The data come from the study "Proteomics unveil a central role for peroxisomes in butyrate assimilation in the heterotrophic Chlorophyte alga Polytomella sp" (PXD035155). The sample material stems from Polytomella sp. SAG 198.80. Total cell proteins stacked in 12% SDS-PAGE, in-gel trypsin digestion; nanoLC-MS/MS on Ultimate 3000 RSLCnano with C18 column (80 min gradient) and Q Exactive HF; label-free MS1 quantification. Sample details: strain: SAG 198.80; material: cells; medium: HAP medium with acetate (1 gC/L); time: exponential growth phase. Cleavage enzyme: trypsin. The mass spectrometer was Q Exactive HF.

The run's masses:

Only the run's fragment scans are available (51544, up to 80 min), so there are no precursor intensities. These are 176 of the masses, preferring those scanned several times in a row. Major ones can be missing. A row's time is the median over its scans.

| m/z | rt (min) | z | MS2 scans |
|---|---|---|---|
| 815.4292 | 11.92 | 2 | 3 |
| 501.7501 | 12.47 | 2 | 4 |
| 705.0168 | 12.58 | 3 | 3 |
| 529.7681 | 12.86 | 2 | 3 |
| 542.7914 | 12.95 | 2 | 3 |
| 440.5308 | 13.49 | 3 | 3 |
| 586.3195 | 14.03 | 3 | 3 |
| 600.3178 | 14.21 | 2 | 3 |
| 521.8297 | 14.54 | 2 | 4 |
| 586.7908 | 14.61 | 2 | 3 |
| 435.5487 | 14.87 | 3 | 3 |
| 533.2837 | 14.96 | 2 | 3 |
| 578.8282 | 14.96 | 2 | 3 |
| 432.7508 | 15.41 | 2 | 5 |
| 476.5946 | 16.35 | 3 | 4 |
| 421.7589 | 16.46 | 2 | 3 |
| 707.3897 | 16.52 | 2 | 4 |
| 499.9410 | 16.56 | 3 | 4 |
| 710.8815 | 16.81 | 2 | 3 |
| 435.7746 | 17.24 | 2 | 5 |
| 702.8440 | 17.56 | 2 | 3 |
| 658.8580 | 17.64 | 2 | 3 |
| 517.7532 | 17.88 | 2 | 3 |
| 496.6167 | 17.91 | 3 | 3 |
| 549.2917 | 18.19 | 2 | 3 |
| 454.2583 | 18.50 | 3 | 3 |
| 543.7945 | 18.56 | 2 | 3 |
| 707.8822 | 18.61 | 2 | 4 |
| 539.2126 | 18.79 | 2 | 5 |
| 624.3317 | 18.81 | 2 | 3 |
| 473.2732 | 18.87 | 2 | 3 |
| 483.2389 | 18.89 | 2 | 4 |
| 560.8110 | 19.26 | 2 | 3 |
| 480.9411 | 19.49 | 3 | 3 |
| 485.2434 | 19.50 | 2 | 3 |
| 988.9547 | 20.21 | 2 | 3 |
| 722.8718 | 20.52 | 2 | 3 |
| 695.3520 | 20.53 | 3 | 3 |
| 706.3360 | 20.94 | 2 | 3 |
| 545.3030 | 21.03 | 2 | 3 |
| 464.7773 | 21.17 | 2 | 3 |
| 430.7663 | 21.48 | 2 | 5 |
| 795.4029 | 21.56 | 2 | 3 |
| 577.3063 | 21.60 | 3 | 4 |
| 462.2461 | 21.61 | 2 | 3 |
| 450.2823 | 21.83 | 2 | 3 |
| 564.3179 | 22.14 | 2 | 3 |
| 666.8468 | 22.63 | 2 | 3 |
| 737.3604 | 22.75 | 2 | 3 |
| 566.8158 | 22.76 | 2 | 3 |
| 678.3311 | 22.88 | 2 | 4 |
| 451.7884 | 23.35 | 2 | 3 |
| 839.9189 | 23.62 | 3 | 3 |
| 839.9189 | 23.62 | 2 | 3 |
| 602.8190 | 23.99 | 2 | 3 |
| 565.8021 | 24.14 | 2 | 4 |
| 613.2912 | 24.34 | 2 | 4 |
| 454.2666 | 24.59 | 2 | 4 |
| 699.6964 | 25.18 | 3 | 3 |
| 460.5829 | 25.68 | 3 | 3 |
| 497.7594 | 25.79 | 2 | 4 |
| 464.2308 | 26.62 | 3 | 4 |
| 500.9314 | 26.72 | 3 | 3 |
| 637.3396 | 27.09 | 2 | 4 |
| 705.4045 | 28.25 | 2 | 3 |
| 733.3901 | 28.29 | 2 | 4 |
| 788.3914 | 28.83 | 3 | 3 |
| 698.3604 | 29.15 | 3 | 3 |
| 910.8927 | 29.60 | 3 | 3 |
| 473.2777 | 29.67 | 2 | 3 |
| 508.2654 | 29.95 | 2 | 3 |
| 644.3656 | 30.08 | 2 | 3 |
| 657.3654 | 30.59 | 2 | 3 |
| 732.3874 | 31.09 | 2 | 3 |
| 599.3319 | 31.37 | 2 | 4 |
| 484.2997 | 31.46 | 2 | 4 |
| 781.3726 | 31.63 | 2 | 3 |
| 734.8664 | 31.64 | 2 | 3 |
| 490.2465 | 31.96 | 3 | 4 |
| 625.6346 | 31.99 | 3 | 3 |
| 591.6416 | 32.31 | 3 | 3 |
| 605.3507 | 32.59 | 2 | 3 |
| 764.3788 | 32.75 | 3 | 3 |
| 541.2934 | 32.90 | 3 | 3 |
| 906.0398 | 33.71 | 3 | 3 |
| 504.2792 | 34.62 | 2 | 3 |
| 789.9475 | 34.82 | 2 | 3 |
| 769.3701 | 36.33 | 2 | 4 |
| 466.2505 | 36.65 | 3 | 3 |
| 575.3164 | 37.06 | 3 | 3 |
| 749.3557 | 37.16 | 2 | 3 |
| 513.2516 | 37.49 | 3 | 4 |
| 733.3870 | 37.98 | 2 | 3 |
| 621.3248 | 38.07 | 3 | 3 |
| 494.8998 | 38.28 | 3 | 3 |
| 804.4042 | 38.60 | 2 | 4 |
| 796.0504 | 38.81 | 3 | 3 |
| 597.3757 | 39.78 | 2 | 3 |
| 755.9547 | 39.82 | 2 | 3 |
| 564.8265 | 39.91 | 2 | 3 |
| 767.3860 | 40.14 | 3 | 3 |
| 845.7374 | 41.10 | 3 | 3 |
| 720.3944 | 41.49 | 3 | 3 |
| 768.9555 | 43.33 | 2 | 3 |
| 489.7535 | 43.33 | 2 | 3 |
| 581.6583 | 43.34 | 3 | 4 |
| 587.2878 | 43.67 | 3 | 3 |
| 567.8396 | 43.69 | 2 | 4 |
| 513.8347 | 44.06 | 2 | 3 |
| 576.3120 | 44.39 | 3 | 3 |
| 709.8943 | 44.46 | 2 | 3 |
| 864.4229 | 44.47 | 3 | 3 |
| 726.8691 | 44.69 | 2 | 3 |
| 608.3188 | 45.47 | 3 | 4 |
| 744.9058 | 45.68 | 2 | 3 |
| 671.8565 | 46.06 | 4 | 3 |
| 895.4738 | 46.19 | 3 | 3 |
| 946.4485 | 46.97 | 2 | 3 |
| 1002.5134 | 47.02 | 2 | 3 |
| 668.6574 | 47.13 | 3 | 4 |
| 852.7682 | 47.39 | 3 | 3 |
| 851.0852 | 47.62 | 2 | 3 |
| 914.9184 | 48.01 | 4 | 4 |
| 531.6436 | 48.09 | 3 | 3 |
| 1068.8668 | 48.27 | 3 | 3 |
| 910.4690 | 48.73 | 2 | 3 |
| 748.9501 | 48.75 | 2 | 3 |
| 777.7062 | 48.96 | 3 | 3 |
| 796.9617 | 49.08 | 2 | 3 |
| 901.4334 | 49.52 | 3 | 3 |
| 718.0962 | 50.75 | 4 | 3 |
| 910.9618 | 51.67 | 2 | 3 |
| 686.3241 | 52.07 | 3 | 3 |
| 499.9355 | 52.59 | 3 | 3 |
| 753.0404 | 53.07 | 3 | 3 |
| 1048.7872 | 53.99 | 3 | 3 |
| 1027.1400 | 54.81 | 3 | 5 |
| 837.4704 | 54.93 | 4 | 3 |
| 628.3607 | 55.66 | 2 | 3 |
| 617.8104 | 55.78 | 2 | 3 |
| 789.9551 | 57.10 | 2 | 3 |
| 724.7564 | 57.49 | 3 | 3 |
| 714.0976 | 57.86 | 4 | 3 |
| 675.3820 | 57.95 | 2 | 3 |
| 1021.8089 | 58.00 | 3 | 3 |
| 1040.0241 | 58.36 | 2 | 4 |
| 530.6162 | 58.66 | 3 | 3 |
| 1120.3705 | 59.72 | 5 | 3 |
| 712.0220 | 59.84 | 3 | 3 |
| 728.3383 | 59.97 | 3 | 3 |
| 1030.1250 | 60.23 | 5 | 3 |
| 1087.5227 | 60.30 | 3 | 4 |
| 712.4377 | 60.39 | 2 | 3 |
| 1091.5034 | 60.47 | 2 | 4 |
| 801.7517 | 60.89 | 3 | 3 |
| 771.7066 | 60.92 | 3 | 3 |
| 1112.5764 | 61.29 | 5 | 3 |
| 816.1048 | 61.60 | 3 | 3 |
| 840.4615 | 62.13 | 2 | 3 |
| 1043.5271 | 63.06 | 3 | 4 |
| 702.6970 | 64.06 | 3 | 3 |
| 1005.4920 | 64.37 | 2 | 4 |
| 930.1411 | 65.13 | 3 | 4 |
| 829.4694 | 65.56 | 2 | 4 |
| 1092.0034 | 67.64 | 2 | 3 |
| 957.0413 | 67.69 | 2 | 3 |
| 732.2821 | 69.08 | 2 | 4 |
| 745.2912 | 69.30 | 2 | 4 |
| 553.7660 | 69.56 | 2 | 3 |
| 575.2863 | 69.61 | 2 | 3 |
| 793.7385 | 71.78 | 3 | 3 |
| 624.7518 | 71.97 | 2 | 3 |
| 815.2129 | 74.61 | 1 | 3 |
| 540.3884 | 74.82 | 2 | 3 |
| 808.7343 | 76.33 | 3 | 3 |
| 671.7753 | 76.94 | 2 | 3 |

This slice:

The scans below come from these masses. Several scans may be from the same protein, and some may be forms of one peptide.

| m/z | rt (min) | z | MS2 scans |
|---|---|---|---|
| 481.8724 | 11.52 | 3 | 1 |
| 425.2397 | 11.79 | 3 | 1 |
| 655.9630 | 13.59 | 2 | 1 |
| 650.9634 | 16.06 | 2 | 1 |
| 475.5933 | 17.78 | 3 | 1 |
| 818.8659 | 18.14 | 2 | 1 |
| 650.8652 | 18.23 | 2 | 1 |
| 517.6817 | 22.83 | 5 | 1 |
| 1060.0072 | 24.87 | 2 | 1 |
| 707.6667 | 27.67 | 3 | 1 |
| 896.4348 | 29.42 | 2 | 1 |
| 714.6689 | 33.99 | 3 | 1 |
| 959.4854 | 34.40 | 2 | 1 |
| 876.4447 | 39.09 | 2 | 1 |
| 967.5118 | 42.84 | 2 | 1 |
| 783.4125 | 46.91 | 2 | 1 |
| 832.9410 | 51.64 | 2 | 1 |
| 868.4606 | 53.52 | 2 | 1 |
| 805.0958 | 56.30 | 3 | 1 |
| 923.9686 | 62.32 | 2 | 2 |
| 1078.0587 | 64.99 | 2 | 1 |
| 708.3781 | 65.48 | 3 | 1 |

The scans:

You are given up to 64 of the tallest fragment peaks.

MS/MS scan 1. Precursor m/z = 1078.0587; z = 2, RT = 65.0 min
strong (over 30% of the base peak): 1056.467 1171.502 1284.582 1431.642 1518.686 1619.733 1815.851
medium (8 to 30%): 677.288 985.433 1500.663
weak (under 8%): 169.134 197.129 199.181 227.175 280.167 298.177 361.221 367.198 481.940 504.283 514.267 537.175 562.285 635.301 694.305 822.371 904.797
Assignments:
169.13,internal-PV-CO
197.13,internal-PV
199.18,a2
227.18,b2
280.17,internal-PVT-H2O
298.18,internal-PVT
361.22,y3
677.29,y5-NH3
694.31,y5
822.37,y6
985.43,y7
1056.47,y8
1171.50,y9
1284.58,y10
1431.64,y11
1500.66,y12-H2O
1518.69,y12
1619.73,y13
1815.85,y15
First choice: LLLPVTSFLDAYQW[Dioxidation]DVSR
Match confidence: probable
Protein: Uncharacterized protein (PPAR00522_LOCUS7803, A0A7S0UTY2, Polytomella parva)

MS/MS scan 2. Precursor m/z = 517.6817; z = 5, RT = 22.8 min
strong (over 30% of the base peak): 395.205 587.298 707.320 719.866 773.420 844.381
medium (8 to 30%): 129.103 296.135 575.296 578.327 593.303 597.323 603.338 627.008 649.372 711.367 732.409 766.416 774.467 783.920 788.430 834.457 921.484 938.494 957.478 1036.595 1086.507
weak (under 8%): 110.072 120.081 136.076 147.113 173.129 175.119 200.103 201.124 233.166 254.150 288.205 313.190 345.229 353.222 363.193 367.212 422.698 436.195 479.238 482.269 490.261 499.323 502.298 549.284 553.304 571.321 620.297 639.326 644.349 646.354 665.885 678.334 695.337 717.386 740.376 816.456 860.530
Assignments:
110.07,H immonium
129.10,y1-H2O
147.11,y1
200.10,internal-AQ
254.15,internal-PGV
296.14,b3
313.19,internal-IAQ
353.22,internal-PGVV
363.19,y3
367.21,a4
395.21,b4
422.70,y8²⁺
479.24,y9²⁺
575.30,b6-H2O
593.30,b6
620.30,y6
627.01,y18³⁺
707.32,y7
719.87,y14²⁺
783.92,y15²⁺
844.38,y8
957.48,y9
1086.51,y10
First choice: ASHVPTIAQLKPGVVELHSGAESEK
Match confidence: confident
Protein: Mitochondrial ATP synthase subunit delta (PPAR00522_LOCUS737, E6PBK6, Polytomella parva)

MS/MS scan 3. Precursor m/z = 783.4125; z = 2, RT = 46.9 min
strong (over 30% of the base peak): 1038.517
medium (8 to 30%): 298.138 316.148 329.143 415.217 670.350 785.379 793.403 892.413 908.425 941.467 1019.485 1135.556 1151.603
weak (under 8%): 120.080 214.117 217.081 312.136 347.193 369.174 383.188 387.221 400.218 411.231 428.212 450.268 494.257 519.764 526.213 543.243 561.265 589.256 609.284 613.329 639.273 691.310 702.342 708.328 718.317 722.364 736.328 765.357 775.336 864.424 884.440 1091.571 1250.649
Assignments:
120.08,F immonium
217.08,b2
298.14,b3-H2O
316.15,b3
329.14,internal-GVDG
369.17,internal-PGVD
387.22,a4
415.22,b4
450.27,y4
519.76,y10²⁺
589.26,internal-PGVDGY
613.33,y5
670.35,y6
785.38,y7
884.44,y8
941.47,y9
1038.52,y10
1151.60,y11
First choice: DTVVLPGVDGYFGVK
Match confidence: confident
Protein: Mitochondrial ATP synthase subunit delta (PPAR00522_LOCUS737, E6PBK6, Polytomella parva)

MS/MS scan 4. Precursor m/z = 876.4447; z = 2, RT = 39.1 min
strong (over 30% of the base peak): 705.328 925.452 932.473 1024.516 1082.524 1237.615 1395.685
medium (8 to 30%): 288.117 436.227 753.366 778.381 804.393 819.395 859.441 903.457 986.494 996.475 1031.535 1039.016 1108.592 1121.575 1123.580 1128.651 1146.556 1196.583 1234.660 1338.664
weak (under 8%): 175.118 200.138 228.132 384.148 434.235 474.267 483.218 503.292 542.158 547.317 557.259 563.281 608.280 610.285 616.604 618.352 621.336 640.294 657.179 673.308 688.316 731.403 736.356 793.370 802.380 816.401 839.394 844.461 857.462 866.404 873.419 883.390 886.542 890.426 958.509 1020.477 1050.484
Assignments:
175.12,y1
200.14,a2
228.13,b2
434.24,y4
547.32,y5
610.29,b6-H2O
618.35,y6
753.37,y14-H2O²⁺
778.38,y7
925.45,y8
1024.52,y9
1123.58,y10
1237.62,y11
1338.66,y12
1395.69,y13
First choice: NLQGTNVVFC[Carbamidomethyl]ALGTTR as its M+1 isotope
Match confidence: confident
Protein: NAD(P)-binding domain-containing protein (PPAR00522_LOCUS13218, A0A7S0YM91, Polytomella parva)

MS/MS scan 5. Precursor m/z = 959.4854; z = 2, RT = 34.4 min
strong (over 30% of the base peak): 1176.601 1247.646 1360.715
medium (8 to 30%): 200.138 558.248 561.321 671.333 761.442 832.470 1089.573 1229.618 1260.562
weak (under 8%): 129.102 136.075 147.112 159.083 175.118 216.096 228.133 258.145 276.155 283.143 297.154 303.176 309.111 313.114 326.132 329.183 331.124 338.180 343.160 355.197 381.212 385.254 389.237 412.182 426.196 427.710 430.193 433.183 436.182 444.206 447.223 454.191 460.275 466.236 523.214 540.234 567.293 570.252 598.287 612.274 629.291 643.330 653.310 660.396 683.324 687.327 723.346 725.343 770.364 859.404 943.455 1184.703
Assignments:
129.10,y1-H2O
147.11,y1
200.14,a2
216.10,internal-SQ
228.13,b2
258.15,y2-H2O
276.16,y2
313.11,internal-DSQ-H2O
326.13,b3-NH3
331.12,internal-DSQ
343.16,b3
389.24,y3
412.18,b4-H2O
430.19,b4
444.21,internal-IDSQ
460.28,y4
540.23,b5-H2O
558.25,b5
561.32,y5
653.31,b6-H2O
660.40,y6
671.33,b6
725.34,b7-NH3
761.44,y7
832.47,y8
1089.57,y10
1176.60,y11
1229.62,y12-H2O
1247.65,y12
1360.72,y13
First choice: NIDSQIASEQATVTALEK
Match confidence: confident
Protein: Glucosidase 2 subunit beta (PPAR00522_LOCUS2848, A0A7S0UTQ5, Polytomella parva)

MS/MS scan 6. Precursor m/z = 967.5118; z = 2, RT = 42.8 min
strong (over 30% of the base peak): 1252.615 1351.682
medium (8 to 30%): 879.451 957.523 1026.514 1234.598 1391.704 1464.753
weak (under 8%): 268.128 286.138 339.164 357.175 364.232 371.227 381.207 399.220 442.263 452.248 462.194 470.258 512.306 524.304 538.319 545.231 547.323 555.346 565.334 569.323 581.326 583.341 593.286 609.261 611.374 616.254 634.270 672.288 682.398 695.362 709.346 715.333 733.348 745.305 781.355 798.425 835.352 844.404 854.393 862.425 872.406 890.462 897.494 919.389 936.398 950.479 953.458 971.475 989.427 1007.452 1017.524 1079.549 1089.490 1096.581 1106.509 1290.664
Assignments:
268.13,internal-PST-H2O
286.14,internal-PST
339.16,b4-H2O
357.18,b4
399.22,internal-PSTL
442.26,a5
452.25,b5-H2O
462.19,internal-PSNY
470.26,b5
512.31,internal-PSTLI
555.35,a6
565.33,b6-H2O
581.33,y5
583.34,b6
611.37,internal-PSTLIV
695.36,y6
862.43,y8-NH3
879.45,y8
1026.51,y9
1234.60,y11-H2O
1252.62,y11
1351.68,y12
1464.75,y13
First choice: APSTLIVPEFPSNYTAVK
Match confidence: probable
Protein: Mitochondrial ATP synthase subunit delta (PPAR00522_LOCUS737, E6PBK6, Polytomella parva)

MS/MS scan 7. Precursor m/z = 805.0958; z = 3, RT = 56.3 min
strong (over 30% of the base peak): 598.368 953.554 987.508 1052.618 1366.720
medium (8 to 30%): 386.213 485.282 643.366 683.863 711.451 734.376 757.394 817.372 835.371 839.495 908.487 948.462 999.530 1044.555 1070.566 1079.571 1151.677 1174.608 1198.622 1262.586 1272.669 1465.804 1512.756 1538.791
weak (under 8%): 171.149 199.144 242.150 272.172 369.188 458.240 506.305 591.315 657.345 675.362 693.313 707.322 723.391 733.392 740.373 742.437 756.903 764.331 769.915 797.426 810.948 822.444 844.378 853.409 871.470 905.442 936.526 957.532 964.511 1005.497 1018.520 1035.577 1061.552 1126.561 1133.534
Assignments:
171.15,internal-VV-CO
199.14,internal-VV
242.15,b3
272.17,y2
369.19,y3-NH3
386.21,y3
485.28,y4
598.37,y5
707.32,b7
711.45,y6
764.33,b8
817.37,b9-H2O
835.37,b9
839.50,y7
936.53,y8-NH3
948.46,b10
953.55,y8
1005.50,b11
1035.58,y9-NH3
1052.62,y9
1133.53,b12
1151.68,y10
1262.59,b13
1465.80,y13
First choice: AAVFGC[Carbamidomethyl]TGAIGQEVVNQLLVNPR
Match confidence: confident
Protein: NAD(P)-binding domain-containing protein (PPAR00522_LOCUS13218, A0A7S0YM91, Polytomella parva)

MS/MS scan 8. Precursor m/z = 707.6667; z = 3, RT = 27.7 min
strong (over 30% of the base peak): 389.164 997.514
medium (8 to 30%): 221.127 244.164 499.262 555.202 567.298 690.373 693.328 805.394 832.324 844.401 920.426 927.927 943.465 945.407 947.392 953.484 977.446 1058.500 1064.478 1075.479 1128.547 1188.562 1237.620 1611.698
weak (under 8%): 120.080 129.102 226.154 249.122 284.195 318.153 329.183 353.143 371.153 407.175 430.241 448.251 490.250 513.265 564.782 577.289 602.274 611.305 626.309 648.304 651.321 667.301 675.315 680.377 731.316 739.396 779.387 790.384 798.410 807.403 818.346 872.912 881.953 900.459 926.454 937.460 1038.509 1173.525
Assignments:
120.08,F immonium
129.10,y1-H2O
221.13,a2
226.15,y2-H2O
244.16,y2
249.12,b2
602.27,y6
651.32,y12²⁺
731.32,y7
818.35,y8
844.40,b15-H2O²⁺
872.91,y16²⁺
927.93,y17-H2O²⁺
947.39,y9
1075.48,y10
1188.56,y11
First choice: TFQEAQDIIKESEGEGDPK
Match confidence: confident
Protein: Uncharacterized protein (PPAR00522_LOCUS7803, A0A7S0UTY2, Polytomella parva)

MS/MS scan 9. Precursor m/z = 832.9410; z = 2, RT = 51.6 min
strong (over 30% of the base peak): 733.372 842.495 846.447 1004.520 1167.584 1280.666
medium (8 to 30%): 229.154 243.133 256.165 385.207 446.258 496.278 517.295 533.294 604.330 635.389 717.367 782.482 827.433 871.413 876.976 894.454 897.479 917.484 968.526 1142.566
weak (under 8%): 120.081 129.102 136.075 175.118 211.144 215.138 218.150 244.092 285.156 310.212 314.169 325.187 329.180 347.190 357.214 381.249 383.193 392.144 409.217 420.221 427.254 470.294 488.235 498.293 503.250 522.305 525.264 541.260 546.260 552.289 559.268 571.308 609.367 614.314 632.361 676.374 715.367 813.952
Assignments:
129.10,y1-H2O
136.08,Y immonium
215.14,internal-IE-CO
218.15,y2
243.13,internal-IE
256.17,b3
314.17,internal-AIE
329.18,y3-H2O
347.19,y3
357.21,a4
385.21,b4
427.25,internal-AIEL
446.26,y4
470.29,a5
498.29,b5
517.30,y5
604.33,y6
715.37,y7-H2O
733.37,y7
846.45,y8
917.48,y9
1004.52,y10
1167.58,y11
1280.67,y12
First choice: AAIELYSALESAVEAK
Match confidence: confident
Protein: Mitochondrial ATP synthase subunit delta (PPAR00522_LOCUS737, E6PBK6, Polytomella parva)

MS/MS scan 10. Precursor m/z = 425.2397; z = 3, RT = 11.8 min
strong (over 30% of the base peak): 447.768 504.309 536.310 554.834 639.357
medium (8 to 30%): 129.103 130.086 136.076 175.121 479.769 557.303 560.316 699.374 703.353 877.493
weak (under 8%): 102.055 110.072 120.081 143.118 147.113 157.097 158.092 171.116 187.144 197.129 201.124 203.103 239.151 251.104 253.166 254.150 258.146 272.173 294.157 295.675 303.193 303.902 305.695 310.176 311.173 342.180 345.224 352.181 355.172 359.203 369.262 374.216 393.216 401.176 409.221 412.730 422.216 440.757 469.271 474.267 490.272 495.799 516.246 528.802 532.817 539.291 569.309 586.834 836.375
Assignments:
158.09,y1-NH3
175.12,y1
203.10,b2
352.18,y6²⁺
447.77,y8-CH4SO²⁺
479.77,y8²⁺
504.31,y9-CH4SO²⁺
536.31,y9²⁺
554.83,y10-CH4SO²⁺
586.83,y10²⁺
639.36,y6-CH4SO
703.35,y6
First choice: TTIVRPGM[Oxidation]LNR
Match confidence: confident
Protein: NAD(P)-binding domain-containing protein (PPAR00522_LOCUS13218, A0A7S0YM91, Polytomella parva)

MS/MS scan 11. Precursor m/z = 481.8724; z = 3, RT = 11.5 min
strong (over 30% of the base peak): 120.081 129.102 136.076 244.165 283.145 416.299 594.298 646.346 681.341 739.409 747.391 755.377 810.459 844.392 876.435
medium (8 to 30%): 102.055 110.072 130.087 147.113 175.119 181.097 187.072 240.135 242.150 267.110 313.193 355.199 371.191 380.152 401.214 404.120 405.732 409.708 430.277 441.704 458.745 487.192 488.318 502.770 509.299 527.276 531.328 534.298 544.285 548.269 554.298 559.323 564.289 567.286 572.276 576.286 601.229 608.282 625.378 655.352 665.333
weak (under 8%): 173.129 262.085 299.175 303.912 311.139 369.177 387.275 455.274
Assignments:
102.06,E immonium
110.07,H immonium
120.08,F immonium
129.10,y1-H2O
130.09,y1-NH3
136.08,Y immonium
147.11,y1
244.17,y2
283.15,a2
311.14,b2
355.20,y3-H2O
404.12,internal-C[Carbamidomethyl]EN
487.19,internal-YGHE
567.29,y5
844.39,y7
First choice: FYC[Carbamidomethyl]ENYGHEPK
Match confidence: likely
Protein: Glucosidase 2 subunit beta (PPAR00522_LOCUS2848, A0A7S0UTQ5, Polytomella parva), if the peptide is right
Probably mixed in: GRPAPDAESEALAR/3 at m/z 480.58, with y1 175.12, y4 430.28, y5 559.32, b6 594.30, b7 665.33

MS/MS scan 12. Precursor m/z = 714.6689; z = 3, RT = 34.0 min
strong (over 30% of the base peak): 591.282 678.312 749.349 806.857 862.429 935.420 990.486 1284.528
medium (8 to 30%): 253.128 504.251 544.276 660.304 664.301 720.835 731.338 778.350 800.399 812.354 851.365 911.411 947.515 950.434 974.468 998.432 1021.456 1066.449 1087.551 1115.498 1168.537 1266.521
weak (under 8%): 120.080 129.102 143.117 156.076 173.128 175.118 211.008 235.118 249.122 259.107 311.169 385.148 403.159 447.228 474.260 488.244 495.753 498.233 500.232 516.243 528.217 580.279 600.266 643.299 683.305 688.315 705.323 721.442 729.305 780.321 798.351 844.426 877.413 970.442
Assignments:
120.08,F immonium
143.12,a2
156.08,y1
235.12,y2-H2O
253.13,y2
664.30,y5
731.34,b15-NH3²⁺
778.35,y6
877.41,y7
950.43,b10
974.47,y8
1021.46,b11
1168.54,b12
First choice: AVGEGQVHGDAFPVNFYTPH
Match confidence: probable
Protein: Mitochondrial ATP synthase subunit delta (PPAR00522_LOCUS737, E6PBK6, Polytomella parva)

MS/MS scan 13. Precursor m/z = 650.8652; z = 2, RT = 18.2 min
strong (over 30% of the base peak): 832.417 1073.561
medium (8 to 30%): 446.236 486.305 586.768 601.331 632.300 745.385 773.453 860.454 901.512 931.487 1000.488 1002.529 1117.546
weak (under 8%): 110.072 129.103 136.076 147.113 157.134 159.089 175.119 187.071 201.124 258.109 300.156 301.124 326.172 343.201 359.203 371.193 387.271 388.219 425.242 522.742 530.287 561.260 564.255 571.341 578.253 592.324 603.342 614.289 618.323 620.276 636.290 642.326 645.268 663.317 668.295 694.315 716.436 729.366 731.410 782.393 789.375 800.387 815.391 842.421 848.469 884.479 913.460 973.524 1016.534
Assignments:
175.12,y1
387.27,y3
592.32,y11-H2O²⁺
601.33,y11²⁺
603.34,y5
716.44,y6
773.45,y7
884.48,y8-NH3
901.51,y8
1016.53,y9
1073.56,y10
First choice: VKGDQGLTDLVR
Match confidence: confident
Protein: Uncharacterized protein (PPAR00522_LOCUS7803, A0A7S0UTY2, Polytomella parva)

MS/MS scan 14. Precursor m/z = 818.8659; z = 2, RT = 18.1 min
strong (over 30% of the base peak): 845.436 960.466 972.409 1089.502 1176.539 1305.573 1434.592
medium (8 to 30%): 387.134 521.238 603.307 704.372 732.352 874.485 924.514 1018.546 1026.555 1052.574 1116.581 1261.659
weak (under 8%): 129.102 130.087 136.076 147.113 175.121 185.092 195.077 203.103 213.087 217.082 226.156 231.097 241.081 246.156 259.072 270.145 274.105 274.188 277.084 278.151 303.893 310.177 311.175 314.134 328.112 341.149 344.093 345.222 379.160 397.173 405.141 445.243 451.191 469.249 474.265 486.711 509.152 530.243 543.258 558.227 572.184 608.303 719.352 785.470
Assignments:
175.12,y1
185.09,b2-H2O
203.10,b2
213.09,internal-TE-H2O
217.08,internal-ES
231.10,internal-TE
246.16,y2
314.13,b3-H2O
345.22,y3
474.27,y4
603.31,y5
732.35,y6
845.44,y7
960.47,y8
1089.50,y9
1176.54,y10
1305.57,y11
First choice: TTEESEDLEEEVAR
Match confidence: confident
Protein: Glucosidase 2 subunit beta (PPAR00522_LOCUS2848, A0A7S0UTQ5, Polytomella parva)

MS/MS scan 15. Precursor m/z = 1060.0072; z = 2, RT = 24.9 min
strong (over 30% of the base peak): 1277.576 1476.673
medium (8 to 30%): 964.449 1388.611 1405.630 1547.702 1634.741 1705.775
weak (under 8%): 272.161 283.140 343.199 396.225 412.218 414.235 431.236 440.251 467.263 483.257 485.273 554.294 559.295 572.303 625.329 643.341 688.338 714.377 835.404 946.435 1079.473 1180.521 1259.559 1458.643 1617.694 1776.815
Assignments:
272.16,b3
343.20,b4
396.23,b5-H2O
414.24,b5
431.24,y4
467.26,b6-H2O
485.27,b6
554.29,b7-H2O
559.30,y5
572.30,b7
625.33,b8-H2O
643.34,b8
688.34,y6
714.38,b9
835.40,y7
946.44,y8-H2O
964.45,y8
1079.47,y9
1180.52,y10
1259.56,y11-H2O
1277.58,y11
1388.61,y12-NH3
1405.63,y12
1476.67,y13
1547.70,y14
1634.74,y15
1705.78,y16
1776.82,y17
First choice: SALAAASAAQPTDEFEQAANR
Match confidence: confident
Protein: Mitochondrial ATP synthase subunit delta (PPAR00522_LOCUS737, E6PBK6, Polytomella parva)

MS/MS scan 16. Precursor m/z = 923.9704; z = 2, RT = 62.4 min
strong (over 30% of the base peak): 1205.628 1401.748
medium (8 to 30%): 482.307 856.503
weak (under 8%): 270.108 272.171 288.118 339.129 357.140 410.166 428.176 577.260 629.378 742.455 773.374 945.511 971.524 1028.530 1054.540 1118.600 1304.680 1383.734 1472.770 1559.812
Assignments:
270.11,b3-H2O
272.17,y2
288.12,b3
357.14,b4-H2O
428.18,b5-H2O
482.31,y4
629.38,y5
742.46,y6
856.50,y7
971.52,y8
1118.60,y9
1205.63,y10
1304.68,y11
1383.73,y12-H2O
1401.75,y12
1472.77,y13
1559.81,y14
First choice: [Acetyl]-SGTSAPVSFDNLFPLPR
Match confidence: confident
Protein: Uncharacterized protein (PPAR00522_LOCUS7803, A0A7S0UTY2, Polytomella parva)

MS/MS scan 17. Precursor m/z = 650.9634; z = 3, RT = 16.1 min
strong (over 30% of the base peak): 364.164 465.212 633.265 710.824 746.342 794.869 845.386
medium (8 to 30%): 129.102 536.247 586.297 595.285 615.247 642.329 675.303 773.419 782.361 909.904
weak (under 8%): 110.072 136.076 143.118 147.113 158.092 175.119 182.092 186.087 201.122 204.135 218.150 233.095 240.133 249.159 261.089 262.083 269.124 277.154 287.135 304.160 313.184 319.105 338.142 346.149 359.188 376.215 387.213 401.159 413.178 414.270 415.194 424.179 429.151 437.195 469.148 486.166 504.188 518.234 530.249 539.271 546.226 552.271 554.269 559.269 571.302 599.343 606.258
Assignments:
158.09,y1-NH3
175.12,y1
233.10,a2
240.13,internal-PAA
261.09,b2
262.08,internal-C[Carbamidomethyl]T
387.21,y6²⁺
530.25,y14³⁺
536.25,y9-NH3²⁺
586.30,y10-H2O²⁺
595.29,y10²⁺
675.30,y11²⁺
710.82,y12²⁺
746.34,y13²⁺
773.42,y6
794.87,y14²⁺
845.39,y15²⁺
909.90,y16²⁺
First choice: METPAAC[Carbamidomethyl]TAEDAEEIRR as its M+1 isotope
Match confidence: confident
Protein: Glucosidase 2 subunit beta (PPAR00522_LOCUS2848, A0A7S0UTQ5, Polytomella parva)

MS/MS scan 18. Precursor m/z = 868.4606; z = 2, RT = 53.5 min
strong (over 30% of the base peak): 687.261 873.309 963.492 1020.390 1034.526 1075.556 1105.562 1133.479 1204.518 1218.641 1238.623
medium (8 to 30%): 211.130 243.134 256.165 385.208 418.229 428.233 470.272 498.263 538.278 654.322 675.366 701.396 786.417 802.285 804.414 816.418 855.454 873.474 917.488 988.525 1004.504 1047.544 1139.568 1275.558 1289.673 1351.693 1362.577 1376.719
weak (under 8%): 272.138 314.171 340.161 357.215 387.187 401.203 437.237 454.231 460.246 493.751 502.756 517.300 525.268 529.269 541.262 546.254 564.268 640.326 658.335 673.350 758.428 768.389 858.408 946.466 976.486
Relative to scan 9, this peptide measures about 71.04 Da heavier. The peaks in common include that scan's b3 and b4. Moved by the same mass: scan 9's y3 to 418.23 (y4 here), y4 to 517.30 (y5 here), y6 to 675.37 (y7 here), y7 to 804.41 (y8 here), y8 to 917.49 (y9 here).
Assignments:
256.17,b3
314.17,internal-AIE
357.22,a4
385.21,b4
387.19,internal-ESAV
401.20,y4-NH3
418.23,y4
517.30,y5
529.27,y11-H2O²⁺
538.28,y11²⁺
658.34,y7-NH3
675.37,y7
804.41,y8
917.49,y9
988.53,y10
1075.56,y11
1238.62,y12
1351.69,y13
First choice: AAIELYSALESAVEAKA
Match confidence: confident
Protein: Mitochondrial ATP synthase subunit delta (PPAR00522_LOCUS737, E6PBK6, Polytomella parva)

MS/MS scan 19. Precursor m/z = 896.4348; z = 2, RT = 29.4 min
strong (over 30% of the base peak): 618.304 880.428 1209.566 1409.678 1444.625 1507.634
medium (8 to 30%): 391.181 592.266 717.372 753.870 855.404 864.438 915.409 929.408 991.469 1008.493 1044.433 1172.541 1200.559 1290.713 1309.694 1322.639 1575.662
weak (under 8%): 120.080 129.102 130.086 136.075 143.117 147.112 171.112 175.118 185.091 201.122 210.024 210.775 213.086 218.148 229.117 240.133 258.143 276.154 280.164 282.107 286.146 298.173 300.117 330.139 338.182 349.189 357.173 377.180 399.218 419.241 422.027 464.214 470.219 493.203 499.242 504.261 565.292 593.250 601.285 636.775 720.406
Assignments:
129.10,y1-H2O
130.09,y1-NH3
136.08,Y immonium
143.12,a2
147.11,y1
171.11,b2
185.09,internal-PS
201.12,internal-SL
213.09,internal-DP
229.12,internal-LD
258.14,a3
276.15,y2
280.16,internal-PSL-H2O
282.11,internal-DPS-H2O
298.17,internal-PSL
300.12,internal-DPS
330.14,internal-SNQ
377.18,internal-YVN
391.18,y3
470.22,b5
493.20,internal-SNQY
504.26,y4
565.29,b6-H2O
601.29,y5-NH3
618.30,y5
717.37,y6
753.87,y13²⁺
880.43,y7
991.47,y8-NH3
1008.49,y8
1209.57,y10
1322.64,y11
1409.68,y12
First choice: GLDPSLSNQYVNIDEK
Match confidence: confident
Protein: Glucosidase 2 subunit beta (PPAR00522_LOCUS2848, A0A7S0UTQ5, Polytomella parva)

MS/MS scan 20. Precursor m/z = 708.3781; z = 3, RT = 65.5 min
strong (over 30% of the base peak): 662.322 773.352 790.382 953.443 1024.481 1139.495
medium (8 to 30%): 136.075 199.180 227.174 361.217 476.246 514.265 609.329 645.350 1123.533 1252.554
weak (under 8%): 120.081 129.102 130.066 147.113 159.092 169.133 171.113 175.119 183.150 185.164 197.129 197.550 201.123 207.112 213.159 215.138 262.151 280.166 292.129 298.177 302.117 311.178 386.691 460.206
Against scan 1, the neutral mass is about 31.99 Da lighter. Recurring here: scan 1's b2 and y3. Moved by the same mass: that scan's y5 to 662.32, y6 to 790.38, y7 to 953.44, y8 to 1024.48, y9 to 1139.50.
Assignments:
120.08,F immonium
136.08,Y immonium
159.09,W immonium
169.13,internal-PV-CO
175.12,y1
197.13,internal-PV
199.18,a2
201.12,internal-VT
227.17,b2
262.15,y2
280.17,internal-PVT-H2O
292.13,internal-YQ
298.18,internal-PVT
361.22,y3
386.69,y6-H2O²⁺
476.25,y4
662.32,y5
773.35,y6-NH3
790.38,y6
953.44,y7
1024.48,y8
1139.50,y9
First choice: LLLPVTSFLDAYQWDVSR
Match confidence: confident
Protein: Uncharacterized protein (PPAR00522_LOCUS7803, A0A7S0UTY2, Polytomella parva)

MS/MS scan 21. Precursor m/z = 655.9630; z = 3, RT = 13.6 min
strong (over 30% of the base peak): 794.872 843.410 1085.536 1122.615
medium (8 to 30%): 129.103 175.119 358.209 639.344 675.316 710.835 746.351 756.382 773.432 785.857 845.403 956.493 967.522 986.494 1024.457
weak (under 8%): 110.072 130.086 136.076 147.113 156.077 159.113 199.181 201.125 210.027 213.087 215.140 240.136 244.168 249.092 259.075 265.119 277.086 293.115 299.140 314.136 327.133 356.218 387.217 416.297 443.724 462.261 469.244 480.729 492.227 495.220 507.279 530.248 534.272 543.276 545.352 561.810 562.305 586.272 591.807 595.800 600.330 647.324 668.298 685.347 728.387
Assignments:
175.12,y1
213.09,b2-CH4SO
240.14,internal-PAA
249.09,a2
259.08,b2-H2O
277.09,b2
314.14,b3-CH4SO
387.22,y6²⁺
675.32,y11²⁺
710.84,y12²⁺
746.35,y13²⁺
773.43,y6
785.86,y14-H2O²⁺
794.87,y14²⁺
845.40,y15²⁺
First choice: M[Oxidation]ETPAAC[Carbamidomethyl]TAEDAEEIRR
Match confidence: probable
Protein: Glucosidase 2 subunit beta (PPAR00522_LOCUS2848, A0A7S0UTQ5, Polytomella parva)

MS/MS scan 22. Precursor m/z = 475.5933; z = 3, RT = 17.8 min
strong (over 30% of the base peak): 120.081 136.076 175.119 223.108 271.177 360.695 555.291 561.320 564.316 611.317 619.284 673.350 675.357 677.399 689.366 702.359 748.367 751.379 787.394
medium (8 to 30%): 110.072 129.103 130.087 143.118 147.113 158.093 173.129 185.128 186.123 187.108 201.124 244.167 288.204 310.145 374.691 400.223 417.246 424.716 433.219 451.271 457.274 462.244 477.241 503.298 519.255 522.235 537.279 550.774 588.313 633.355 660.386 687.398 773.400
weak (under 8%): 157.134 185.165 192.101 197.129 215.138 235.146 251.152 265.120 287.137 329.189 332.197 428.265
Assignments:
110.07,H immonium
120.08,F immonium
158.09,y1-NH3
175.12,y1
201.12,a2
287.14,y2-NH3
374.69,b6²⁺
400.22,y3-NH3
417.25,y3
564.32,y4
611.32,b5
677.40,y5
First choice: LDRPEHLFIER
Match confidence: confident
Protein: Uncharacterized protein (PPAR00522_LOCUS979, A0A7S0UJL2, Polytomella parva)

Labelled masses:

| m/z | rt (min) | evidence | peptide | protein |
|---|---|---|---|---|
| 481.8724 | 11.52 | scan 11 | FYC[Carbamidomethyl]ENYGHEPK (uncertain) | Glucosidase 2 subunit beta (A0A7S0UTQ5), if the peptide is right |
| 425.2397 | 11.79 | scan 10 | TTIVRPGM[Oxidation]LNR | NAD(P)-binding domain-containing protein (A0A7S0YM91) |
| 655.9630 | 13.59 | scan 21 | M[Oxidation]ETPAAC[Carbamidomethyl]TAEDAEEIRR | Glucosidase 2 subunit beta (A0A7S0UTQ5) |
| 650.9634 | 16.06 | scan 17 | METPAAC[Carbamidomethyl]TAEDAEEIRR as its M+1 isotope | Glucosidase 2 subunit beta (A0A7S0UTQ5) |
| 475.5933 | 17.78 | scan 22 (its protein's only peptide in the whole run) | LDRPEHLFIER | Uncharacterized protein (A0A7S0UJL2) (rests on one peptide) |
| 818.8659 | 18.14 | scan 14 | TTEESEDLEEEVAR | Glucosidase 2 subunit beta (A0A7S0UTQ5) |
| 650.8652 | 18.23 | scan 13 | VKGDQGLTDLVR | Uncharacterized protein (A0A7S0UTY2) |
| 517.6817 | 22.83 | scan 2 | ASHVPTIAQLKPGVVELHSGAESEK | Mitochondrial ATP synthase subunit delta (E6PBK6) |
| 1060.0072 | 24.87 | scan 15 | SALAAASAAQPTDEFEQAANR | Mitochondrial ATP synthase subunit delta (E6PBK6) |
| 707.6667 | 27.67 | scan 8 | TFQEAQDIIKESEGEGDPK | Uncharacterized protein (A0A7S0UTY2) |
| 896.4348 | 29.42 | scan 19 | GLDPSLSNQYVNIDEK | Glucosidase 2 subunit beta (A0A7S0UTQ5) |
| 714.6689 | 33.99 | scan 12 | AVGEGQVHGDAFPVNFYTPH | Mitochondrial ATP synthase subunit delta (E6PBK6) |
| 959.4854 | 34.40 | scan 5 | NIDSQIASEQATVTALEK | Glucosidase 2 subunit beta (A0A7S0UTQ5) |
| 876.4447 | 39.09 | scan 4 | NLQGTNVVFC[Carbamidomethyl]ALGTTR as its M+1 isotope | NAD(P)-binding domain-containing protein (A0A7S0YM91) |
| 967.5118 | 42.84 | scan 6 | APSTLIVPEFPSNYTAVK | Mitochondrial ATP synthase subunit delta (E6PBK6) |
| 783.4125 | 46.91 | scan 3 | DTVVLPGVDGYFGVK | Mitochondrial ATP synthase subunit delta (E6PBK6) |
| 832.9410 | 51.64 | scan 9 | AAIELYSALESAVEAK | Mitochondrial ATP synthase subunit delta (E6PBK6) |
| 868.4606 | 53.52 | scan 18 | AAIELYSALESAVEAKA | Mitochondrial ATP synthase subunit delta (E6PBK6) |
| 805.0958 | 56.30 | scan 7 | AAVFGC[Carbamidomethyl]TGAIGQEVVNQLLVNPR | NAD(P)-binding domain-containing protein (A0A7S0YM91) |
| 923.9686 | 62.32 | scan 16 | [Acetyl]-SGTSAPVSFDNLFPLPR | Uncharacterized protein (A0A7S0UTY2) |
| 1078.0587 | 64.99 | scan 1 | LLLPVTSFLDAYQW[Dioxidation]DVSR | Uncharacterized protein (A0A7S0UTY2) |
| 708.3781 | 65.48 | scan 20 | LLLPVTSFLDAYQWDVSR | Uncharacterized protein (A0A7S0UTY2) |

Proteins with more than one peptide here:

- Scans 1, 8, 13, 16 and 20: 4 peptides of Uncharacterized protein (PPAR00522_LOCUS7803, A0A7S0UTY2, Polytomella parva). These scans cover residues 2-18, 73-90, 200-218 and 394-405 of its 555 residues.
- Scans 2, 3, 6, 9, 12, 15 and 18: 7 peptides of Mitochondrial ATP synthase subunit delta (PPAR00522_LOCUS737, E6PBK6, Polytomella parva). These scans cover residues 41-78, 87-126 and 162-199 of its 199 residues.
- Scans 4, 7 and 10: 3 peptides of NAD(P)-binding domain-containing protein (PPAR00522_LOCUS13218, A0A7S0YM91, Polytomella parva). These scans cover residues 3-25, 67-82 and 158-168 of its 229 residues.
- Scans 5, 14, 17, 19 and 21: 4 peptides of Glucosidase 2 subunit beta (PPAR00522_LOCUS2848, A0A7S0UTQ5, Polytomella parva). These scans cover residues 25-40, 163-180, 228-241 and 423-439 of its 468 residues. Scan 11 may belong here too.